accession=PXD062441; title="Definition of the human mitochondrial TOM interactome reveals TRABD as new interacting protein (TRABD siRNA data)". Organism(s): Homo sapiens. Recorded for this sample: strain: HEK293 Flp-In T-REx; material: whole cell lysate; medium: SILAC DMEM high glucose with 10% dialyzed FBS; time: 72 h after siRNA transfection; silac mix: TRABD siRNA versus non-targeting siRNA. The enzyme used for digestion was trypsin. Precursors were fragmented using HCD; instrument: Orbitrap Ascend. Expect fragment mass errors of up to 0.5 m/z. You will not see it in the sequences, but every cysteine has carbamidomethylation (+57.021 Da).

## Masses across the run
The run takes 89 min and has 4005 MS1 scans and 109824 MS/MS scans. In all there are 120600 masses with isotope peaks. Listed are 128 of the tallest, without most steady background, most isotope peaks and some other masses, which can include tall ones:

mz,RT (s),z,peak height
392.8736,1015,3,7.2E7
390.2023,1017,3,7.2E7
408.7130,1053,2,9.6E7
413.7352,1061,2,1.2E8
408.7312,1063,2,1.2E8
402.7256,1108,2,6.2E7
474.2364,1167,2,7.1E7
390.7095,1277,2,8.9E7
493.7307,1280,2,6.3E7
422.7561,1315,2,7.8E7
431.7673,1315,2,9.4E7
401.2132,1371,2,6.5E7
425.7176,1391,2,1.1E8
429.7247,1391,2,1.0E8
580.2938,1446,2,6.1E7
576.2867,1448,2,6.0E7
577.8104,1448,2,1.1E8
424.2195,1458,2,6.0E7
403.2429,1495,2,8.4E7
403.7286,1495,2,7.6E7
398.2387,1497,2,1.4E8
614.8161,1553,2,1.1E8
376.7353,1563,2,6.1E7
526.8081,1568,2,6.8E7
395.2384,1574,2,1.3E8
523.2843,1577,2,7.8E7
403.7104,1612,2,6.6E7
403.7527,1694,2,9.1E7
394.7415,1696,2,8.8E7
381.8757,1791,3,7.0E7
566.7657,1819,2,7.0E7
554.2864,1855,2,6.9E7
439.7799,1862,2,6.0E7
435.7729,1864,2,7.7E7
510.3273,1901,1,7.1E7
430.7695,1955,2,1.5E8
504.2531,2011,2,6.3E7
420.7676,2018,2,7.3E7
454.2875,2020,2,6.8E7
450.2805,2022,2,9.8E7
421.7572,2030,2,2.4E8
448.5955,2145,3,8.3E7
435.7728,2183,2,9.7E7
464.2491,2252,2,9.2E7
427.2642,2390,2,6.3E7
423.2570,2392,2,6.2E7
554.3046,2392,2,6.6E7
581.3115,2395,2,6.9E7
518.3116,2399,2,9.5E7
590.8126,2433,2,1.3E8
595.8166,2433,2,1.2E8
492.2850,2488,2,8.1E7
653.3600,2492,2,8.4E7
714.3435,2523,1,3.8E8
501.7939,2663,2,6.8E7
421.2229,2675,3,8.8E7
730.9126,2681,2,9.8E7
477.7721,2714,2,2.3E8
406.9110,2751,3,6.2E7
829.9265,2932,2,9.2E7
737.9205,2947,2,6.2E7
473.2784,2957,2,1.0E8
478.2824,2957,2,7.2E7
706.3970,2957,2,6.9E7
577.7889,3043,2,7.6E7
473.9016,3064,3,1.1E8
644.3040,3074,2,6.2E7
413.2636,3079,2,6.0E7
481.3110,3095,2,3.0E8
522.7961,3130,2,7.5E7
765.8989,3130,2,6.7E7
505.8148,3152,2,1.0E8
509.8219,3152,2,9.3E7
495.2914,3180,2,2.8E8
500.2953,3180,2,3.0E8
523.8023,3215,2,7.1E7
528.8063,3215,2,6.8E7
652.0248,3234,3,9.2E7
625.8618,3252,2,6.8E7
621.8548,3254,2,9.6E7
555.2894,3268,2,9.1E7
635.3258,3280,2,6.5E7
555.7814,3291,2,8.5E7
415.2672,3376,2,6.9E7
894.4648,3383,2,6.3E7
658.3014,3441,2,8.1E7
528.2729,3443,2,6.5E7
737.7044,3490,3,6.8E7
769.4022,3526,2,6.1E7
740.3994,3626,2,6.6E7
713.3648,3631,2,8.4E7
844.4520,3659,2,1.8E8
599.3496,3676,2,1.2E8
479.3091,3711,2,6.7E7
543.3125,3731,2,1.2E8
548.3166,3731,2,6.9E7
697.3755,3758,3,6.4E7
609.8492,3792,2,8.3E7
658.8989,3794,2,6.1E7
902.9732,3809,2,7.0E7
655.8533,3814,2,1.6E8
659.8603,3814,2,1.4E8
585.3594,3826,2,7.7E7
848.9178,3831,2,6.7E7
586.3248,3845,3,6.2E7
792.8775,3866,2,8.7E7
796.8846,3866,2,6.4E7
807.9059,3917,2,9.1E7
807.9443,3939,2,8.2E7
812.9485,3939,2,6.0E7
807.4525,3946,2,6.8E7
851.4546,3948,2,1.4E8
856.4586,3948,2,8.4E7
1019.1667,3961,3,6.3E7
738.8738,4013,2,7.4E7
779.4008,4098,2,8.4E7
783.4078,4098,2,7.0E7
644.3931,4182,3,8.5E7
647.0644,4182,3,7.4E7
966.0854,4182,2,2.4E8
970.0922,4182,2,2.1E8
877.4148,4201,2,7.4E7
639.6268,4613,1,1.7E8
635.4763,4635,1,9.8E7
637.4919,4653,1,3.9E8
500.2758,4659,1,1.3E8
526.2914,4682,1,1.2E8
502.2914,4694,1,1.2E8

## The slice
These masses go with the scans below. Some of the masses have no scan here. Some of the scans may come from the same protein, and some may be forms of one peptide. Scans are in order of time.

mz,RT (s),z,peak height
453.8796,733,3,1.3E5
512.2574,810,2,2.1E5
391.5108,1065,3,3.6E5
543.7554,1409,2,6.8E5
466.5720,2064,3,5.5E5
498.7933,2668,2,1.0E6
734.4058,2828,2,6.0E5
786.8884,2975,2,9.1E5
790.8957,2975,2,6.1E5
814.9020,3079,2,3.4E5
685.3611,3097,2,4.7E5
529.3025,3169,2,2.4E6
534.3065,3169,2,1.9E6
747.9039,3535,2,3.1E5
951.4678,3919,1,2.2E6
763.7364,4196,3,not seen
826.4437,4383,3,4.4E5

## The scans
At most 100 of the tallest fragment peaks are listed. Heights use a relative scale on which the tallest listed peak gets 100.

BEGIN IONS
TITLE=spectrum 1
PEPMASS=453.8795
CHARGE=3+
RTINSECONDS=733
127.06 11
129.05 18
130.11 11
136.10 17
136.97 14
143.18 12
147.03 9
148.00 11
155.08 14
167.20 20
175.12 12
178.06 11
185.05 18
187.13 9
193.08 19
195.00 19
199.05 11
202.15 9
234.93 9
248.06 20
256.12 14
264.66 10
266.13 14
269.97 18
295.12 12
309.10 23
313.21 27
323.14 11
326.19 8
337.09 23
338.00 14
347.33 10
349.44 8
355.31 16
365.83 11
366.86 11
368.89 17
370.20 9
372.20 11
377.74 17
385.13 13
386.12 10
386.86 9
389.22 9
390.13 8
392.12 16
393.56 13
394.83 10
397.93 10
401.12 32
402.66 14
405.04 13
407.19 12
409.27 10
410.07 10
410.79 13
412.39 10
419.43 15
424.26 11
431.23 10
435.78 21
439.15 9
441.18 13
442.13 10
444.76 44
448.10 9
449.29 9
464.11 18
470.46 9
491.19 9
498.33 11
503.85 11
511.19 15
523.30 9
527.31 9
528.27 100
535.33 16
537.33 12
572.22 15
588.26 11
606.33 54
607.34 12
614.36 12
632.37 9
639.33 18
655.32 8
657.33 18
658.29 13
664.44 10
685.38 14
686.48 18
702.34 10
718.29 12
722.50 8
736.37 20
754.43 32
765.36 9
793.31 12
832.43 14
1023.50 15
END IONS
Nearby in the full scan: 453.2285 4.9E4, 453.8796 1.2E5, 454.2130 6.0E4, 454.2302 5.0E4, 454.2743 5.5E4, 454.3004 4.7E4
Proposed peptides:
1. AAGHPGDPESQQR[+10.0083] [99%]
Peak annotations: y1 at 185.05 | y2 at 313.21 | y3 at 441.18 | y4 at 528.27 | y5 at 657.33 | y6 at 754.43 | y6(2+) at 377.74 | y9 at 1023.50 | b2 at 143.18 | b4 at 337.09 | b6 at 491.19 | b7 at 606.33 | b9 at 832.43 | y5-18 at 639.33 | b12(2+) or b7-18 at 588.26 | b7 iso1 at 607.34

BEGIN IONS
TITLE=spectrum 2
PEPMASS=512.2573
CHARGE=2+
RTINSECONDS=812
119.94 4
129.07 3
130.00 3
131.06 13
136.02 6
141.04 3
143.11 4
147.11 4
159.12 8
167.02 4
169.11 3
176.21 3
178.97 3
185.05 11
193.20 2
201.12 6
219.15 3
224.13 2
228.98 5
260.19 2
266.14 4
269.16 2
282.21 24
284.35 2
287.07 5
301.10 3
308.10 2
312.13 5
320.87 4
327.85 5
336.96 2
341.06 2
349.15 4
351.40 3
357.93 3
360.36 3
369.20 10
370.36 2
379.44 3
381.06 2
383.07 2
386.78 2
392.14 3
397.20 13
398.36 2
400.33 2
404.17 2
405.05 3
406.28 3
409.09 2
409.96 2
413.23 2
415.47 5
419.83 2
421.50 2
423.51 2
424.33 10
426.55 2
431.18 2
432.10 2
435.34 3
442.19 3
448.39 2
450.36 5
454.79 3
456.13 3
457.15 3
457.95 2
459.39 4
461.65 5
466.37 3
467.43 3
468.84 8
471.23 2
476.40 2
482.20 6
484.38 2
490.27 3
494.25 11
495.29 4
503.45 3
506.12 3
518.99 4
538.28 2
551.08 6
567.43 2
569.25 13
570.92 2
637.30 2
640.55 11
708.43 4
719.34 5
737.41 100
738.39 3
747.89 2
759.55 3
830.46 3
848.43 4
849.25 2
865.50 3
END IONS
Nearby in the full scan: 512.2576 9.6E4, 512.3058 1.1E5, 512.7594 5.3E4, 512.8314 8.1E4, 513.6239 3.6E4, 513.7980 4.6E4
Proposed peptides:
1. SAQPASAEPR[+10.0083] [99%]
Peak annotations: y1 at 185.05 | y2 at 282.21 | y4 at 482.20 | y5 at 569.25 | y6 at 640.55 | y7 at 737.41 | y7(2+) at 369.20 | y8 at 865.50 | y9(2+) at 468.84 | b2 at 159.12 | b3 at 287.07 | y7-18 at 719.34 | y8-18(2+) at 424.33 | b2-18 at 141.04 | b3-18 at 269.16 | a2 at 131.06 | y7 iso1 at 738.39

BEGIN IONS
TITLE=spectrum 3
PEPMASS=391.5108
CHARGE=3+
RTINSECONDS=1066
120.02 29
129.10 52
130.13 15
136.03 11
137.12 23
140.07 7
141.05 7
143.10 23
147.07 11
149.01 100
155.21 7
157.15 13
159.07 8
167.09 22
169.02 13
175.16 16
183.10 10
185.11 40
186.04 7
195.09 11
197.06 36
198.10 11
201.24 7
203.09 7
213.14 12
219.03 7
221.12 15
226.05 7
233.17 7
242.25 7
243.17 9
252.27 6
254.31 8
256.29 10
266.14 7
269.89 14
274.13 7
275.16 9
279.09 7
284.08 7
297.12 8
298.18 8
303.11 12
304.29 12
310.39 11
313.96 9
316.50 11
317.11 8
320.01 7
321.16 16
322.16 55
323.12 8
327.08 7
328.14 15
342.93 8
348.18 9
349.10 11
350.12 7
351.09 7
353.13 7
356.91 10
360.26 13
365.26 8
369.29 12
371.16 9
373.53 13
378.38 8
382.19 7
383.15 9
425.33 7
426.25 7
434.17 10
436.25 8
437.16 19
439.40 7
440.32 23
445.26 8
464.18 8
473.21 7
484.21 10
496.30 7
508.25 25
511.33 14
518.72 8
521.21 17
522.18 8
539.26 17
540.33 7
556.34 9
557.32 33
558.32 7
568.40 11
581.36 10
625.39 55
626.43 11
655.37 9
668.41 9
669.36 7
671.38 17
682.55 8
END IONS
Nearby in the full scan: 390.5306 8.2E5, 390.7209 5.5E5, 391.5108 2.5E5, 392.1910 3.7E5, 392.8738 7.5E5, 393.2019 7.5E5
Proposed peptides:
1. EGTETFADHR[+10.0083] [99%]
Peak annotations: y1 at 185.11 | y2 at 322.16 | y3 at 437.16 | y4 at 508.25 | y5 at 655.37 | y5(2+) at 328.14 | b2-18 at 169.02 | a2 at 159.07 | imm. F at 120.02

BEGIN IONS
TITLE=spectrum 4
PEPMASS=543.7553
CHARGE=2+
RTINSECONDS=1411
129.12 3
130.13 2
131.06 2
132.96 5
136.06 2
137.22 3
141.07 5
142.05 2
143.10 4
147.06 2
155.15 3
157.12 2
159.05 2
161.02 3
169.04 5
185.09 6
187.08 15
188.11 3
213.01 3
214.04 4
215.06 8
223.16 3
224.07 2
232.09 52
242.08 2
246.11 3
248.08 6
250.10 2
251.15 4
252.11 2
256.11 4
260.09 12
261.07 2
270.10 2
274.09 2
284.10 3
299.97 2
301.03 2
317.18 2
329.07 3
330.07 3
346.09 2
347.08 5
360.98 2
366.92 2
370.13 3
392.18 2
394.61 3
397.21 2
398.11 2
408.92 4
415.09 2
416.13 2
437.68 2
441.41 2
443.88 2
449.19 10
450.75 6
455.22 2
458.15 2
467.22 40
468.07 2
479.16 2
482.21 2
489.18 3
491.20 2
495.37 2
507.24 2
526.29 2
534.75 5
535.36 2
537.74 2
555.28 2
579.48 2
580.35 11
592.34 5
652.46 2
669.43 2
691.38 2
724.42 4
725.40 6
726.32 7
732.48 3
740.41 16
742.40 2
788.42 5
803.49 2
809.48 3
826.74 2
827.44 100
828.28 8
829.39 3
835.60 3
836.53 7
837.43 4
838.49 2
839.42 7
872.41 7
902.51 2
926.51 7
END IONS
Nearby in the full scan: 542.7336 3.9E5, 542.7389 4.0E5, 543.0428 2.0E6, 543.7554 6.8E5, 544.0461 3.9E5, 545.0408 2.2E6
Proposed peptides:
1. CVSCLPGQR[+10.0083] [99%]
Peak annotations: y1 at 185.09 | y3 at 370.13 | y4 at 467.22 | y5 at 580.35 | y6 at 740.41 | y7 at 827.44 | y8 at 926.51 | b2 at 260.09 | b3 at 347.08 | b4 at 507.24 | y4-18 at 449.19 | y7-18 at 809.48 | b3-18 at 329.07 | b4-18 at 489.18 | a1 at 132.96 | a2 at 232.09 | y4 iso1 at 468.07 | y7 iso1 at 828.28

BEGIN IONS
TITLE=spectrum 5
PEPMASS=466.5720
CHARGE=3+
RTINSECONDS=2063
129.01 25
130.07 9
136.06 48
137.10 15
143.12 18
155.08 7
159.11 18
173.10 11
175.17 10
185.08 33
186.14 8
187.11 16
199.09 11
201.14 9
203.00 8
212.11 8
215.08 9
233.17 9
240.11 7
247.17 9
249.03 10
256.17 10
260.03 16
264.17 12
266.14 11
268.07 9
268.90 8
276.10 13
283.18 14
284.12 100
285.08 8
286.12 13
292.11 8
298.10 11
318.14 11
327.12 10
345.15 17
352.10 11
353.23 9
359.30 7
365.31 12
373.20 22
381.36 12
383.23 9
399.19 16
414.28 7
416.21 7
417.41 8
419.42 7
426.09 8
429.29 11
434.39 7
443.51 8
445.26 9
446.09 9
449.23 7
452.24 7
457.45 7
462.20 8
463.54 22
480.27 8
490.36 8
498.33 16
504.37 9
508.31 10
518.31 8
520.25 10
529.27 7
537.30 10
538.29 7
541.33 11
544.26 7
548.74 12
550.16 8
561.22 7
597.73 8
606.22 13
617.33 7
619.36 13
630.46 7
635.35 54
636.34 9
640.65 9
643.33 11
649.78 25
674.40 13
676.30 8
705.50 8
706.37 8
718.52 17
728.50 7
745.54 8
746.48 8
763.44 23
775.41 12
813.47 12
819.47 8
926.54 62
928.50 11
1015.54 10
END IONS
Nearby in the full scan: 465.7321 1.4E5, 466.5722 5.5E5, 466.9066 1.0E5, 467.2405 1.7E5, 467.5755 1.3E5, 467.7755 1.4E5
Proposed peptides:
1. VSDGIYQHVDVR[+10.0083] [99%]
Peak annotations: y1 at 185.08 | y2 at 284.12 | y3 at 399.19 | y4 at 498.33 | y7 at 926.54 | y8(2+) at 520.25 | y11(2+) at 649.78 | b2 at 187.11 | b4 at 359.30 | y4-18 at 480.27 | a2 at 159.11 | b6(2+) or y5(2+) at 318.14 | b7-18(2+) or y6-18(2+) at 373.20 | y9(2+) or b10-18(2+) at 548.74 | y5 or b6 at 635.35 | y6 or b7 at 763.44 | imm. Y at 136.06

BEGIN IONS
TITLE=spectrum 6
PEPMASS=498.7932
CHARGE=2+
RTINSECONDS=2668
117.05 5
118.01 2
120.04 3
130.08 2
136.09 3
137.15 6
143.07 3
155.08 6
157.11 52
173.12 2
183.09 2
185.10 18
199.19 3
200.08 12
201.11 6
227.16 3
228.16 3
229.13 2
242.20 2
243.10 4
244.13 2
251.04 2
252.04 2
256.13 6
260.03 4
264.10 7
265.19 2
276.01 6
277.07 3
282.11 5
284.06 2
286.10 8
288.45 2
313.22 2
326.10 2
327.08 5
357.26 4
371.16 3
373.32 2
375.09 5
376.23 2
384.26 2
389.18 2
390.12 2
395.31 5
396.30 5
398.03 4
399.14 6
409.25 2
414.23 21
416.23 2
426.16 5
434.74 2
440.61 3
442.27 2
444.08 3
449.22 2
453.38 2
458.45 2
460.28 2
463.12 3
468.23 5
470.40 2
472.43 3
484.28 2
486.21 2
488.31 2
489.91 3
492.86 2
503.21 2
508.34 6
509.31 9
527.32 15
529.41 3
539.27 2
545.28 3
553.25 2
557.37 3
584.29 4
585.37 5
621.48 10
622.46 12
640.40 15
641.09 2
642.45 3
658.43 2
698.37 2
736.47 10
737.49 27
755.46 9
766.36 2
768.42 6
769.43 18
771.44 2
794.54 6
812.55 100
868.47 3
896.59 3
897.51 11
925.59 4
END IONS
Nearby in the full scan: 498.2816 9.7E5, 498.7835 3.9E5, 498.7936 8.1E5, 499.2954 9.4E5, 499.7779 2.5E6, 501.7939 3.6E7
Proposed peptides:
1. ALGDLISATK[+8.0142] [99%]
Peak annotations: y1 at 155.08 | y2 at 256.13 | y4 at 414.23 | y5 at 527.32 | y6 at 640.40 | y7 at 755.46 | y8 at 812.55 | y9 at 925.59 | b2 at 185.10 | b4 at 357.26 | b5 at 470.40 | y1-18 at 137.15 | y5-18 at 509.31 | y6-18 at 622.46 | y7-18 at 737.49 | a2 at 157.11

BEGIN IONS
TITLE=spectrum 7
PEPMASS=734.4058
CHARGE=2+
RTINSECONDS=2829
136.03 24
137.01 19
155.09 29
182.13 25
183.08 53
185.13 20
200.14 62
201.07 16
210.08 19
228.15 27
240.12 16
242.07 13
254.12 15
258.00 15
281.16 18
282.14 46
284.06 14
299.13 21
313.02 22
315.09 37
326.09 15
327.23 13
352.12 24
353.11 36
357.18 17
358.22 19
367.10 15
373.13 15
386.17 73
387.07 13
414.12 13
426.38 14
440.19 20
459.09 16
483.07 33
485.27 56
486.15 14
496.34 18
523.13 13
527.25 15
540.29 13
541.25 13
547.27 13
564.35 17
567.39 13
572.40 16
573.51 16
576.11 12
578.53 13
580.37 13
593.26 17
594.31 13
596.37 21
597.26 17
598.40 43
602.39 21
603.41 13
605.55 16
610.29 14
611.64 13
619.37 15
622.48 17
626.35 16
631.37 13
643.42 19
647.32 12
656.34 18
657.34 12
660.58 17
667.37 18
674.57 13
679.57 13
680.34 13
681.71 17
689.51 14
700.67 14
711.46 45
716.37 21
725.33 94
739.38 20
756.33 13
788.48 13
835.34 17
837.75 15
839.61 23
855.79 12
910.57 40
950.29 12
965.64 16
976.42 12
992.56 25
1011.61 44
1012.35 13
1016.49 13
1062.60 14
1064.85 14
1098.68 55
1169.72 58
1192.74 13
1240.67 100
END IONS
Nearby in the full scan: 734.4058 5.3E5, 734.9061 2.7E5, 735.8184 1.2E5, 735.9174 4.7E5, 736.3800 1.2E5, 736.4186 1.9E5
Proposed peptides:
1. QVAASTAQLLVACK[+8.0142] [99%]
Peak annotations: y1 at 155.09 | y2 at 315.09 | y3 at 386.17 | y4 at 485.27 | y5 at 598.40 | y6 at 711.46 | y7 at 839.61 | y8 at 910.57 | y9 at 1011.61 | y10 at 1098.68 | y11 at 1169.72 | y12 at 1240.67 | b2 at 228.15 | b3 at 299.13 | y5-18 at 580.37 | b2-18 at 210.08 | b3-18 at 281.16 | b3-17 at 282.14 | b5-17 at 440.19 | b6-18 at 540.29 | b8-18 at 739.38 | b10-18 at 965.64 | a2 at 200.14 | prec-18(2+) at 725.33 | y3 iso1 at 387.07 | y4 iso1 at 486.15

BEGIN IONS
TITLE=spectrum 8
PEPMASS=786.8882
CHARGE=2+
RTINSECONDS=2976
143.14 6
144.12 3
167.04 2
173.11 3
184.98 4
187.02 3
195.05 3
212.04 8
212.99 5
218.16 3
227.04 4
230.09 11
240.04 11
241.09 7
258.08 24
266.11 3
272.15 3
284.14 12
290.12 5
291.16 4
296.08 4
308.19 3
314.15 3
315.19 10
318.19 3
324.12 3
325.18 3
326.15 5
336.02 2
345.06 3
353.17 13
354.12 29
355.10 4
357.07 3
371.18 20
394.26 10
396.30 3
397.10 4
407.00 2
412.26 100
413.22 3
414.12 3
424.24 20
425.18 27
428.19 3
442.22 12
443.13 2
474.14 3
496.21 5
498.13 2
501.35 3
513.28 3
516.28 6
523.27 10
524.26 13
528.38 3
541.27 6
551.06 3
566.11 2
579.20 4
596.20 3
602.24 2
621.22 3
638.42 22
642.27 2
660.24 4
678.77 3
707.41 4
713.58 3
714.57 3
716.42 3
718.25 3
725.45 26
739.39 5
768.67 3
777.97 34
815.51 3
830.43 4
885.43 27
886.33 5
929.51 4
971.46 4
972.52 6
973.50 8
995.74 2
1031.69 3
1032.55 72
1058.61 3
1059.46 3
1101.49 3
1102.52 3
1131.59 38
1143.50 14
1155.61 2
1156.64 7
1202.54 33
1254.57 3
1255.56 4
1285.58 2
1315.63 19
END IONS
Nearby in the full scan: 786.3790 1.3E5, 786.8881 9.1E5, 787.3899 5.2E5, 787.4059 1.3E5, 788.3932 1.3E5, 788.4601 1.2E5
Proposed peptides:
1. QELAVFCSPEPPAK [99%]
Peak annotations: y2 at 218.16 | y3 at 315.19 | y4 at 412.26 | y6 at 638.42 | y7 at 725.45 | y8 at 885.43 | y9 at 1032.55 | y10 at 1131.59 | y11 at 1202.54 | y12 at 1315.63 | b2 at 258.08 | b3 at 371.18 | b4 at 442.22 | y4-18 at 394.26 | y7-18 at 707.41 | b2-18 at 240.04 | b3-18 at 353.17 | b3-17 at 354.12 | b4-18 at 424.24 | b4-17 at 425.18 | b7-18 at 830.43 | b10-18 at 1143.50 | a2 at 230.09 | a5 at 513.28 | b5-18 or y5-18 at 523.27 | b5-17 or y5-17 at 524.26 | prec-18(2+) at 777.97 | b3-17 iso1 at 355.10 | y4 iso1 at 413.22 | b4 iso1 at 443.13 | y8 iso1 at 886.33

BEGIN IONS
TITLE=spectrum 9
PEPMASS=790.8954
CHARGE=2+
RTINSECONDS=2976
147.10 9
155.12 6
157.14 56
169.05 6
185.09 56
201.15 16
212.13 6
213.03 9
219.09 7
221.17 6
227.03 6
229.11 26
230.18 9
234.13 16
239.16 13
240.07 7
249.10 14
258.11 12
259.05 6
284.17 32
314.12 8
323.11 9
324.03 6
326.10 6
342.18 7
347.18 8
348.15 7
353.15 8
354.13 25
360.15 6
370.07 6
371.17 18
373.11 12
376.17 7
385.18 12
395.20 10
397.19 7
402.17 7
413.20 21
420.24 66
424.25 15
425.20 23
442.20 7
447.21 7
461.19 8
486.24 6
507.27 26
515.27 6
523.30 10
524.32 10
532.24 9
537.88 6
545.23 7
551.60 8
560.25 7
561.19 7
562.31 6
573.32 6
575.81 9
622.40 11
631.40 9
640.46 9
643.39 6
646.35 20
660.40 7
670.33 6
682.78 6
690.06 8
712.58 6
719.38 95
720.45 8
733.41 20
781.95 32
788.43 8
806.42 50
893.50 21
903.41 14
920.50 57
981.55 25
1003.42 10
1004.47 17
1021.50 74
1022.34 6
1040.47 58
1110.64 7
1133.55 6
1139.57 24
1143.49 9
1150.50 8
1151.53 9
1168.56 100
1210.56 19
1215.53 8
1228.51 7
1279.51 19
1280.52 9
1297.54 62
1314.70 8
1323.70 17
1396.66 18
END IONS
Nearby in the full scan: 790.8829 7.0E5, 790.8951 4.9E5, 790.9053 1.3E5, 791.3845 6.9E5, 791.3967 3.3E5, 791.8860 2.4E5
Against scan 8, this peptide measures about 8.01 Da heavier. The peaks in common include scan 8's b2, b3 and b4. Moved by the same mass: scan 8's y3 to 323.11, y4 to 420.24, y6 to 646.35, y7 to 733.41, y8 to 893.50.
Proposed peptides:
1. QELAVFCSPEPPAK[+8.0142] [99%]
Peak annotations: y1 at 155.12 | y3 at 323.11 | y4 at 420.24 | y6 at 646.35 | y7 at 733.41 | y8 at 893.50 | y8(2+) at 447.21 | y9 at 1040.47 | y10 at 1139.57 | y11 at 1210.56 | y12 at 1323.70 | b2 at 258.11 | b3 at 371.17 | b4 at 442.20 | y4-18 at 402.17 | y5-17 at 532.24 | b3-18 at 353.15 | b3-17 at 354.13 | b4-18 at 424.25 | b4-17 at 425.20 | b5-18 at 523.30 | b5-17 at 524.32 | b6-18 at 670.33 | b10-18 at 1143.49 | a6 at 660.40 | a9 at 1004.47 | a10 at 1133.55 | prec-18(2+) at 781.95

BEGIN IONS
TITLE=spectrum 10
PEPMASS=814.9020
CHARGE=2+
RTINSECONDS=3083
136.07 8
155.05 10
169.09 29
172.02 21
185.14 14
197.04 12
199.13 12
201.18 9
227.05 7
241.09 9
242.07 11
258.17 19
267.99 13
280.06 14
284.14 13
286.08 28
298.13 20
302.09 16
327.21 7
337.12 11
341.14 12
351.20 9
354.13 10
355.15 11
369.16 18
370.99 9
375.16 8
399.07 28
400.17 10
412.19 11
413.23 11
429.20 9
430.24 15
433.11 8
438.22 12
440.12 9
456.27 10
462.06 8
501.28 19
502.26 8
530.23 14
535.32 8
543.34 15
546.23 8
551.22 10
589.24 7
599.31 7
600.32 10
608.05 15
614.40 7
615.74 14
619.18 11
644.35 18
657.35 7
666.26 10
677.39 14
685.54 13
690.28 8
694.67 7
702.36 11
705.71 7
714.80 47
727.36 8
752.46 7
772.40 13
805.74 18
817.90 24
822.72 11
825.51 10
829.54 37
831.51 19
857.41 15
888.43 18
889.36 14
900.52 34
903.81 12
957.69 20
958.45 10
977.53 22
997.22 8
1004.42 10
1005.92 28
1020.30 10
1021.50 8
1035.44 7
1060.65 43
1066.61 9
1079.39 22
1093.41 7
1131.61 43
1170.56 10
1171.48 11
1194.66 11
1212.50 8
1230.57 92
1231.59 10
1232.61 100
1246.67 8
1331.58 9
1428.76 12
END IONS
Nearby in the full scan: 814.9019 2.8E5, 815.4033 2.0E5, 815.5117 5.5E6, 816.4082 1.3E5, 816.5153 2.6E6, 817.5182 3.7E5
Proposed peptides:
1. NGNLPEFGDAISTASK[+8.0142] [99%]
Peak annotations: y2 at 242.07 | y5 at 501.28 | y6 at 614.40 | y9 at 857.41 | y9(2+) at 429.20 | y10 at 1004.42 | y12 at 1230.57 | y12(2+) at 615.74 | b2 at 172.02 | b3 at 286.08 | b4 at 399.07 | b7 at 772.40 | b8 at 829.54 | b3-18 at 267.99 | a3 at 258.17 | y1 or b2-17 at 155.05 | prec-18(2+) at 805.74 | b4 iso1 at 400.17 | y5 iso1 at 502.26 | y12 iso1 at 1231.59

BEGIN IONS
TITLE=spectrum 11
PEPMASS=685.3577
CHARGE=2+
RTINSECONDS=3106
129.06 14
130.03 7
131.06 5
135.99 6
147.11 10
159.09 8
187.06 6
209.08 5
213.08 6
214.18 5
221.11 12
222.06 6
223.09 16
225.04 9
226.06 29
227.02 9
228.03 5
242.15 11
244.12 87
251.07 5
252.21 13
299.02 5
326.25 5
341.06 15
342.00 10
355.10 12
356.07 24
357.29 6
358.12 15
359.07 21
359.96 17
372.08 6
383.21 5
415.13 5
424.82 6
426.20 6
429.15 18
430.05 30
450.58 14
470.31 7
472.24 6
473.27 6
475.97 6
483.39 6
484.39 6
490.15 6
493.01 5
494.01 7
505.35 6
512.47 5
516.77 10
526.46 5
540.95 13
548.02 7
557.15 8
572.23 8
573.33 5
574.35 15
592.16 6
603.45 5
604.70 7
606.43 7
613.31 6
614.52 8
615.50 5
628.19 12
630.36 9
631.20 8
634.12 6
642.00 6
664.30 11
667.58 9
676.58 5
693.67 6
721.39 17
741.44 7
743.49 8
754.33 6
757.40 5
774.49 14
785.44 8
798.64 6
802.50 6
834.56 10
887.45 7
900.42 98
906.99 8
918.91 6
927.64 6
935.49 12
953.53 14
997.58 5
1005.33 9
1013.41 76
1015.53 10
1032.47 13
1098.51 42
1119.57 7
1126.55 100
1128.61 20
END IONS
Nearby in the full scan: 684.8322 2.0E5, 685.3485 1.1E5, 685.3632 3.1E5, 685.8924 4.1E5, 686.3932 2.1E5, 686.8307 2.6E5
Proposed peptides:
1. QILDSLQAYYR [98%]
Peak annotations: y4 at 572.23 | y7 at 900.42 | y8 at 1015.53 | y9 at 1128.61 | b2 at 242.15 | b3 at 355.10 | b4 at 470.31 | b5 at 557.15 | b9 at 1032.47 | b2-17 at 225.04 | imm. Y at 135.99

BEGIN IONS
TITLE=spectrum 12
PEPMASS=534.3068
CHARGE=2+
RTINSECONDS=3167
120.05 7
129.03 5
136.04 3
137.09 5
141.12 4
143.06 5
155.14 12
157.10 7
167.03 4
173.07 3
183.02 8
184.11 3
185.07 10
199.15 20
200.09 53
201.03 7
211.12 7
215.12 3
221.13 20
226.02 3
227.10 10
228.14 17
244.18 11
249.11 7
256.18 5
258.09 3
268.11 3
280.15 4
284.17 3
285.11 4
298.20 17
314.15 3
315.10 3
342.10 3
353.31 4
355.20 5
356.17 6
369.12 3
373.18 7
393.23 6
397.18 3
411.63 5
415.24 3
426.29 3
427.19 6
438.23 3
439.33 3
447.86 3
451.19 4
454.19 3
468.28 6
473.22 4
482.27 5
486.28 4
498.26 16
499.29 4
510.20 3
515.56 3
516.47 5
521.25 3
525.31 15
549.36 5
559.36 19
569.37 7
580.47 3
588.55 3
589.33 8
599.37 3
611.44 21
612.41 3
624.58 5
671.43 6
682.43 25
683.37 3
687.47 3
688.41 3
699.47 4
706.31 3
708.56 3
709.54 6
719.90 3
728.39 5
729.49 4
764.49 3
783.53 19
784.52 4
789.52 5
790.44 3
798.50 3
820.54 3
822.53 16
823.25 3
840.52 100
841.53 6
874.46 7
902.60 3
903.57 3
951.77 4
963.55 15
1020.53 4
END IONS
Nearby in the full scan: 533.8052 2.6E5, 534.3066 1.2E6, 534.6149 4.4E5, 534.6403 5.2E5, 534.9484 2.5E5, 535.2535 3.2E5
Proposed peptides:
1. NLGTALAELR[+10.0083] [99%]
Peak annotations: y1 at 185.07 | y2 at 298.20 | y3 at 427.19 | y4 at 498.26 | y5 at 611.44 | y6 at 682.43 | y7 at 783.53 | y8 at 840.52 | b2 at 228.14 | b3 at 285.11 | y8-18 at 822.53 | b2-17 at 211.12 | b3-17 at 268.11 | b4-17 at 369.12 | b5-18 at 439.33 | a2 at 200.09 | prec-18(2+) at 525.31 | y4 iso1 at 499.29 | y5 iso1 at 612.41 | y6 iso1 at 683.37 | y7 iso1 at 784.52 | y8 iso1 at 841.53

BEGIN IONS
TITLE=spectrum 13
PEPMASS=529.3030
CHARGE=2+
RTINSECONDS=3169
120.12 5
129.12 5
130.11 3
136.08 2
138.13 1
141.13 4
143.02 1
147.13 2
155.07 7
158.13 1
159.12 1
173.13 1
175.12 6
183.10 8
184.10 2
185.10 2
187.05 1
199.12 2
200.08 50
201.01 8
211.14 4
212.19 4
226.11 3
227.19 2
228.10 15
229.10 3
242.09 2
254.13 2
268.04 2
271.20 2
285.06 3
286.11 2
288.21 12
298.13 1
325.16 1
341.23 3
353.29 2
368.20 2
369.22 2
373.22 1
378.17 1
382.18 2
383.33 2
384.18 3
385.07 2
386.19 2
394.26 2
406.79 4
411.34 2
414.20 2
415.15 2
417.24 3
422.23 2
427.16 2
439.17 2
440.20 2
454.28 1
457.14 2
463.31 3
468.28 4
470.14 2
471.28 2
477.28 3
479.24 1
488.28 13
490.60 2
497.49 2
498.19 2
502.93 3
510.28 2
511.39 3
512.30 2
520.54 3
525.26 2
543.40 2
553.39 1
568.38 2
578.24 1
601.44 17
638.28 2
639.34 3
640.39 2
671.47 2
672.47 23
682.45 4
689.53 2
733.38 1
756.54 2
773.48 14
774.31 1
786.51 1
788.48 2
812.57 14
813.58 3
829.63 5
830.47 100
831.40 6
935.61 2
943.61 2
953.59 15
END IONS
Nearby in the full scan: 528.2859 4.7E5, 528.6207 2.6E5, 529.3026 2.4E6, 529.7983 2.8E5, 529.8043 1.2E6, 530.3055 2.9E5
Compared with scan 12, this peptide measures about 10.01 Da lighter. The peaks in common include that scan's b2 and b3. Shifted by that mass: scan 12's y1 to 175.12, y2 to 288.21, y3 to 417.24, y4 to 488.28, y5 to 601.44.
Proposed peptides:
1. NLGTALAELR [99%]
Peak annotations: y1 at 175.12 | y2 at 288.21 | y3 at 417.24 | y4 at 488.28 | y5 at 601.44 | y6 at 672.47 | y7 at 773.48 | y8 at 830.47 | b2 at 228.10 | b3 at 285.06 | b2-17 at 211.14 | b3-17 at 268.04 | b4-18 at 368.20 | a2 at 200.08 | y7 iso1 at 774.31 | y8 iso1 at 831.40

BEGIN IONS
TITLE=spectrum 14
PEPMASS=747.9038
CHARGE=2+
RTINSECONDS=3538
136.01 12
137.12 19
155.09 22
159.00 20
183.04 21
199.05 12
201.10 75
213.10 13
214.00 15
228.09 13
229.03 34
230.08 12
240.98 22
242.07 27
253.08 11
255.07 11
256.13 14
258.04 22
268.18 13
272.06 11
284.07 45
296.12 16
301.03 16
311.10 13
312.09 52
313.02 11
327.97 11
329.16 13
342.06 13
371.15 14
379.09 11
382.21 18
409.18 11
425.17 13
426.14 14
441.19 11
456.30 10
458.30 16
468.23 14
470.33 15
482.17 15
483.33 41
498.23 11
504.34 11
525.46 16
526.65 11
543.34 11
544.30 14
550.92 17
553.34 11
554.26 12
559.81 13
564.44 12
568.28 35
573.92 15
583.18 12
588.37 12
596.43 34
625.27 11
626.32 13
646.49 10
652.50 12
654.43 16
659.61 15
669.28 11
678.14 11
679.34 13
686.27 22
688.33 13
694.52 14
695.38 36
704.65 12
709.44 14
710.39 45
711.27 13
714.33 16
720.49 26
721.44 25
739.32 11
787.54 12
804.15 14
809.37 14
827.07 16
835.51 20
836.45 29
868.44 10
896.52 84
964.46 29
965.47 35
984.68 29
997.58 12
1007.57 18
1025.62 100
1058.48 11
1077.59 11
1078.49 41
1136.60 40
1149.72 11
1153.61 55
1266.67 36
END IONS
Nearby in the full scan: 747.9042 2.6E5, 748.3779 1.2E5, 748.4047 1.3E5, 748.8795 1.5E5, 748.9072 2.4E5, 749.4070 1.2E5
Proposed peptides:
1. EVIQEWNLTNIK[+8.0142] [99%]
Peak annotations: y1 at 155.09 | y2 at 268.18 | y3 at 382.21 | y4 at 483.33 | y5 at 596.43 | y6 at 710.39 | y7 at 896.52 | y8 at 1025.62 | y9 at 1153.61 | y10 at 1266.67 | b2 at 229.03 | b3 at 342.06 | b4 at 470.33 | y1-18 at 137.12 | y8-18 at 1007.57 | y9-17 at 1136.60 | a2 at 201.10 | imm. W at 159.00 | y6 iso1 at 711.27

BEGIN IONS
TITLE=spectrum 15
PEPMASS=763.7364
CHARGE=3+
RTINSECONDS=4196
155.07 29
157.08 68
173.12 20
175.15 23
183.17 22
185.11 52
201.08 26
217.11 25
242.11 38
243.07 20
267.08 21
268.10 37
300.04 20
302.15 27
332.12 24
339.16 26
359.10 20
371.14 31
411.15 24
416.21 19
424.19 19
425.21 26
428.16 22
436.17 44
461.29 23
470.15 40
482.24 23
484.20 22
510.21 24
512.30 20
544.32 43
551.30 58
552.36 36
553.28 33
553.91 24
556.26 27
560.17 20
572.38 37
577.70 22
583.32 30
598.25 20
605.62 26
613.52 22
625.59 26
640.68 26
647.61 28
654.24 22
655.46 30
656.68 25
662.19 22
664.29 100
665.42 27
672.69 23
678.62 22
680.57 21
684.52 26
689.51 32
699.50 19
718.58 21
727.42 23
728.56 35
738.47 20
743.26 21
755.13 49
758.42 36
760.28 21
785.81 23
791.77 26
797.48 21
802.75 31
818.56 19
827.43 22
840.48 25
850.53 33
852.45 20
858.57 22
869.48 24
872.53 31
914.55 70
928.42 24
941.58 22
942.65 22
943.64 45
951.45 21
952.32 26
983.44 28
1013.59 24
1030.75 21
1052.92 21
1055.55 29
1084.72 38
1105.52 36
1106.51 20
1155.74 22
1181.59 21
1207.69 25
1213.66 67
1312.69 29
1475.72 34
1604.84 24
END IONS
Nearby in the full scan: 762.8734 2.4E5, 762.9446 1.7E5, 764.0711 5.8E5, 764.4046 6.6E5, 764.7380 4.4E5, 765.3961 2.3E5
Proposed peptides:
1. AITTGLQEYVEAVSFQHFIK[+8.0142] [99%]
Peak annotations: y1 at 155.07 | y2 at 268.10 | y4 at 552.36 | y6 at 827.43 | y7 at 914.55 | y8 at 1013.59 | y9 at 1084.72 | y10 at 1213.66 | y11 at 1312.69 | y12 at 1475.72 | y12(2+) at 738.47 | y13 at 1604.84 | y13(2+) at 802.75 | y16(2+) at 952.32 | y18(2+) at 1052.92 | b2 at 185.11 | b16(2+) at 869.48 | a2 at 157.08

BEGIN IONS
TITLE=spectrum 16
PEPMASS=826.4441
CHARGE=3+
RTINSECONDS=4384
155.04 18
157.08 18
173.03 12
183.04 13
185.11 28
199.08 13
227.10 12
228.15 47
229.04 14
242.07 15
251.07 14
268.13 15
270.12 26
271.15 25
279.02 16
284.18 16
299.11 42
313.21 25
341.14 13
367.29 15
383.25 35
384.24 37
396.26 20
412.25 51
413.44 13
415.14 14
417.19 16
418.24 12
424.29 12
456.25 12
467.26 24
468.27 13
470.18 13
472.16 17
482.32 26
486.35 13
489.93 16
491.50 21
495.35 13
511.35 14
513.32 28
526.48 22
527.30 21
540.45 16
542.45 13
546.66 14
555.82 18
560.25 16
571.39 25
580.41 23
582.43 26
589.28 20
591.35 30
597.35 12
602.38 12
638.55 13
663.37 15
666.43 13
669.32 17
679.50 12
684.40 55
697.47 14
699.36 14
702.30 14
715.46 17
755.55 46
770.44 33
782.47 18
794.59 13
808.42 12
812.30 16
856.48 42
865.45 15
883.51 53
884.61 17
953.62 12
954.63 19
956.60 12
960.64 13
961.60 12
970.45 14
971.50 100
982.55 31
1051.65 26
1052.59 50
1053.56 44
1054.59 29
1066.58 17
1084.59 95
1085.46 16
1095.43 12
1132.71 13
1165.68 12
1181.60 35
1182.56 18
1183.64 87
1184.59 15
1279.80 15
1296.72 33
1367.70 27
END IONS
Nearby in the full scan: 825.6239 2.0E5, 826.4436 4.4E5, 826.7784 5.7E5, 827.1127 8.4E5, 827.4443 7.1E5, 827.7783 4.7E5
Proposed peptides:
1. GVAALTSDPAVQAIVLDTASDVLDK[+8.0142] [99%]
Peak annotations: y1 at 155.04 | y2 at 270.12 | y3 at 383.25 | y4 at 482.32 | y5 at 597.35 | y6 at 684.40 | y7 at 755.55 | y8 at 856.48 | y9 at 971.50 | y9(2+) at 486.35 | y10 at 1084.59 | y11 at 1183.64 | y12 at 1296.72 | y13 at 1367.70 | b2 at 157.08 | b3 at 228.15 | b4 at 299.11 | b5 at 412.25 | b6 at 513.32 | b8 at 715.46 | b10 at 883.51 | b11 at 982.55 | b12(2+) at 555.82 | b13 at 1181.60 | b13(2+) at 591.35 | b15(2+) at 697.47 | y10-18 at 1066.58 | y11-18 at 1165.68 | b6-18 at 495.35 | b10-18 at 865.45 | a5 at 384.24 | b13-18(2+) or b7-18 at 582.43 | b5 iso1 at 413.44 | b10 iso1 at 884.61 | y10 iso1 at 1085.46 | b13 iso1 at 1182.56 | y11 iso1 at 1184.59

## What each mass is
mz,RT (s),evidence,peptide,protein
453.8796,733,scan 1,AAGHPGDPESQQR[+10.0083],TLN1
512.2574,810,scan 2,SAQPASAEPR[+10.0083],TLN1
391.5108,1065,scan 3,EGTETFADHR[+10.0083],TLN1
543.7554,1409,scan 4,CVSCLPGQR[+10.0083],TLN1
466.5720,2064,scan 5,VSDGIYQHVDVR[+10.0083],SUPT6H
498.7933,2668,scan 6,ALGDLISATK[+8.0142],TLN1
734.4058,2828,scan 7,QVAASTAQLLVACK[+8.0142],TLN1 (or a close relative)
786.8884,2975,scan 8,QELAVFCSPEPPAK,TLN1
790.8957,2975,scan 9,QELAVFCSPEPPAK[+8.0142],TLN1
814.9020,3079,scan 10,NGNLPEFGDAISTASK[+8.0142],TLN1
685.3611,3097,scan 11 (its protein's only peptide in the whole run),QILDSLQAYYR,IMPG1 (rests on one peptide)
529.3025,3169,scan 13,NLGTALAELR,TLN1
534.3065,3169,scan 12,NLGTALAELR[+10.0083],TLN1
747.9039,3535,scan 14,EVIQEWNLTNIK[+8.0142],TLN1
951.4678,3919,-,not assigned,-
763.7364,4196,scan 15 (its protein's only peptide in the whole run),AITTGLQEYVEAVSFQHFIK[+8.0142],TSNAX (rests on one peptide)
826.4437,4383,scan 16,GVAALTSDPAVQAIVLDTASDVLDK[+8.0142],TLN1

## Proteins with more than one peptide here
- Scans 1, 2, 3, 4, 6, 7, 8, 9, 10, 12, 13, 14 and 16: 11 peptides of Talin-1 (TLN1, Q9Y490). These scans cover residues 346-357, 625-634, 1026-1035, 1137-1161, 1172-1184, 1199-1207, 1416-1431, 2007-2016, 2090-2099, 2155-2168 and 2430-2443 of its 2541 residues. 1 of the peptides could also come from a close relative.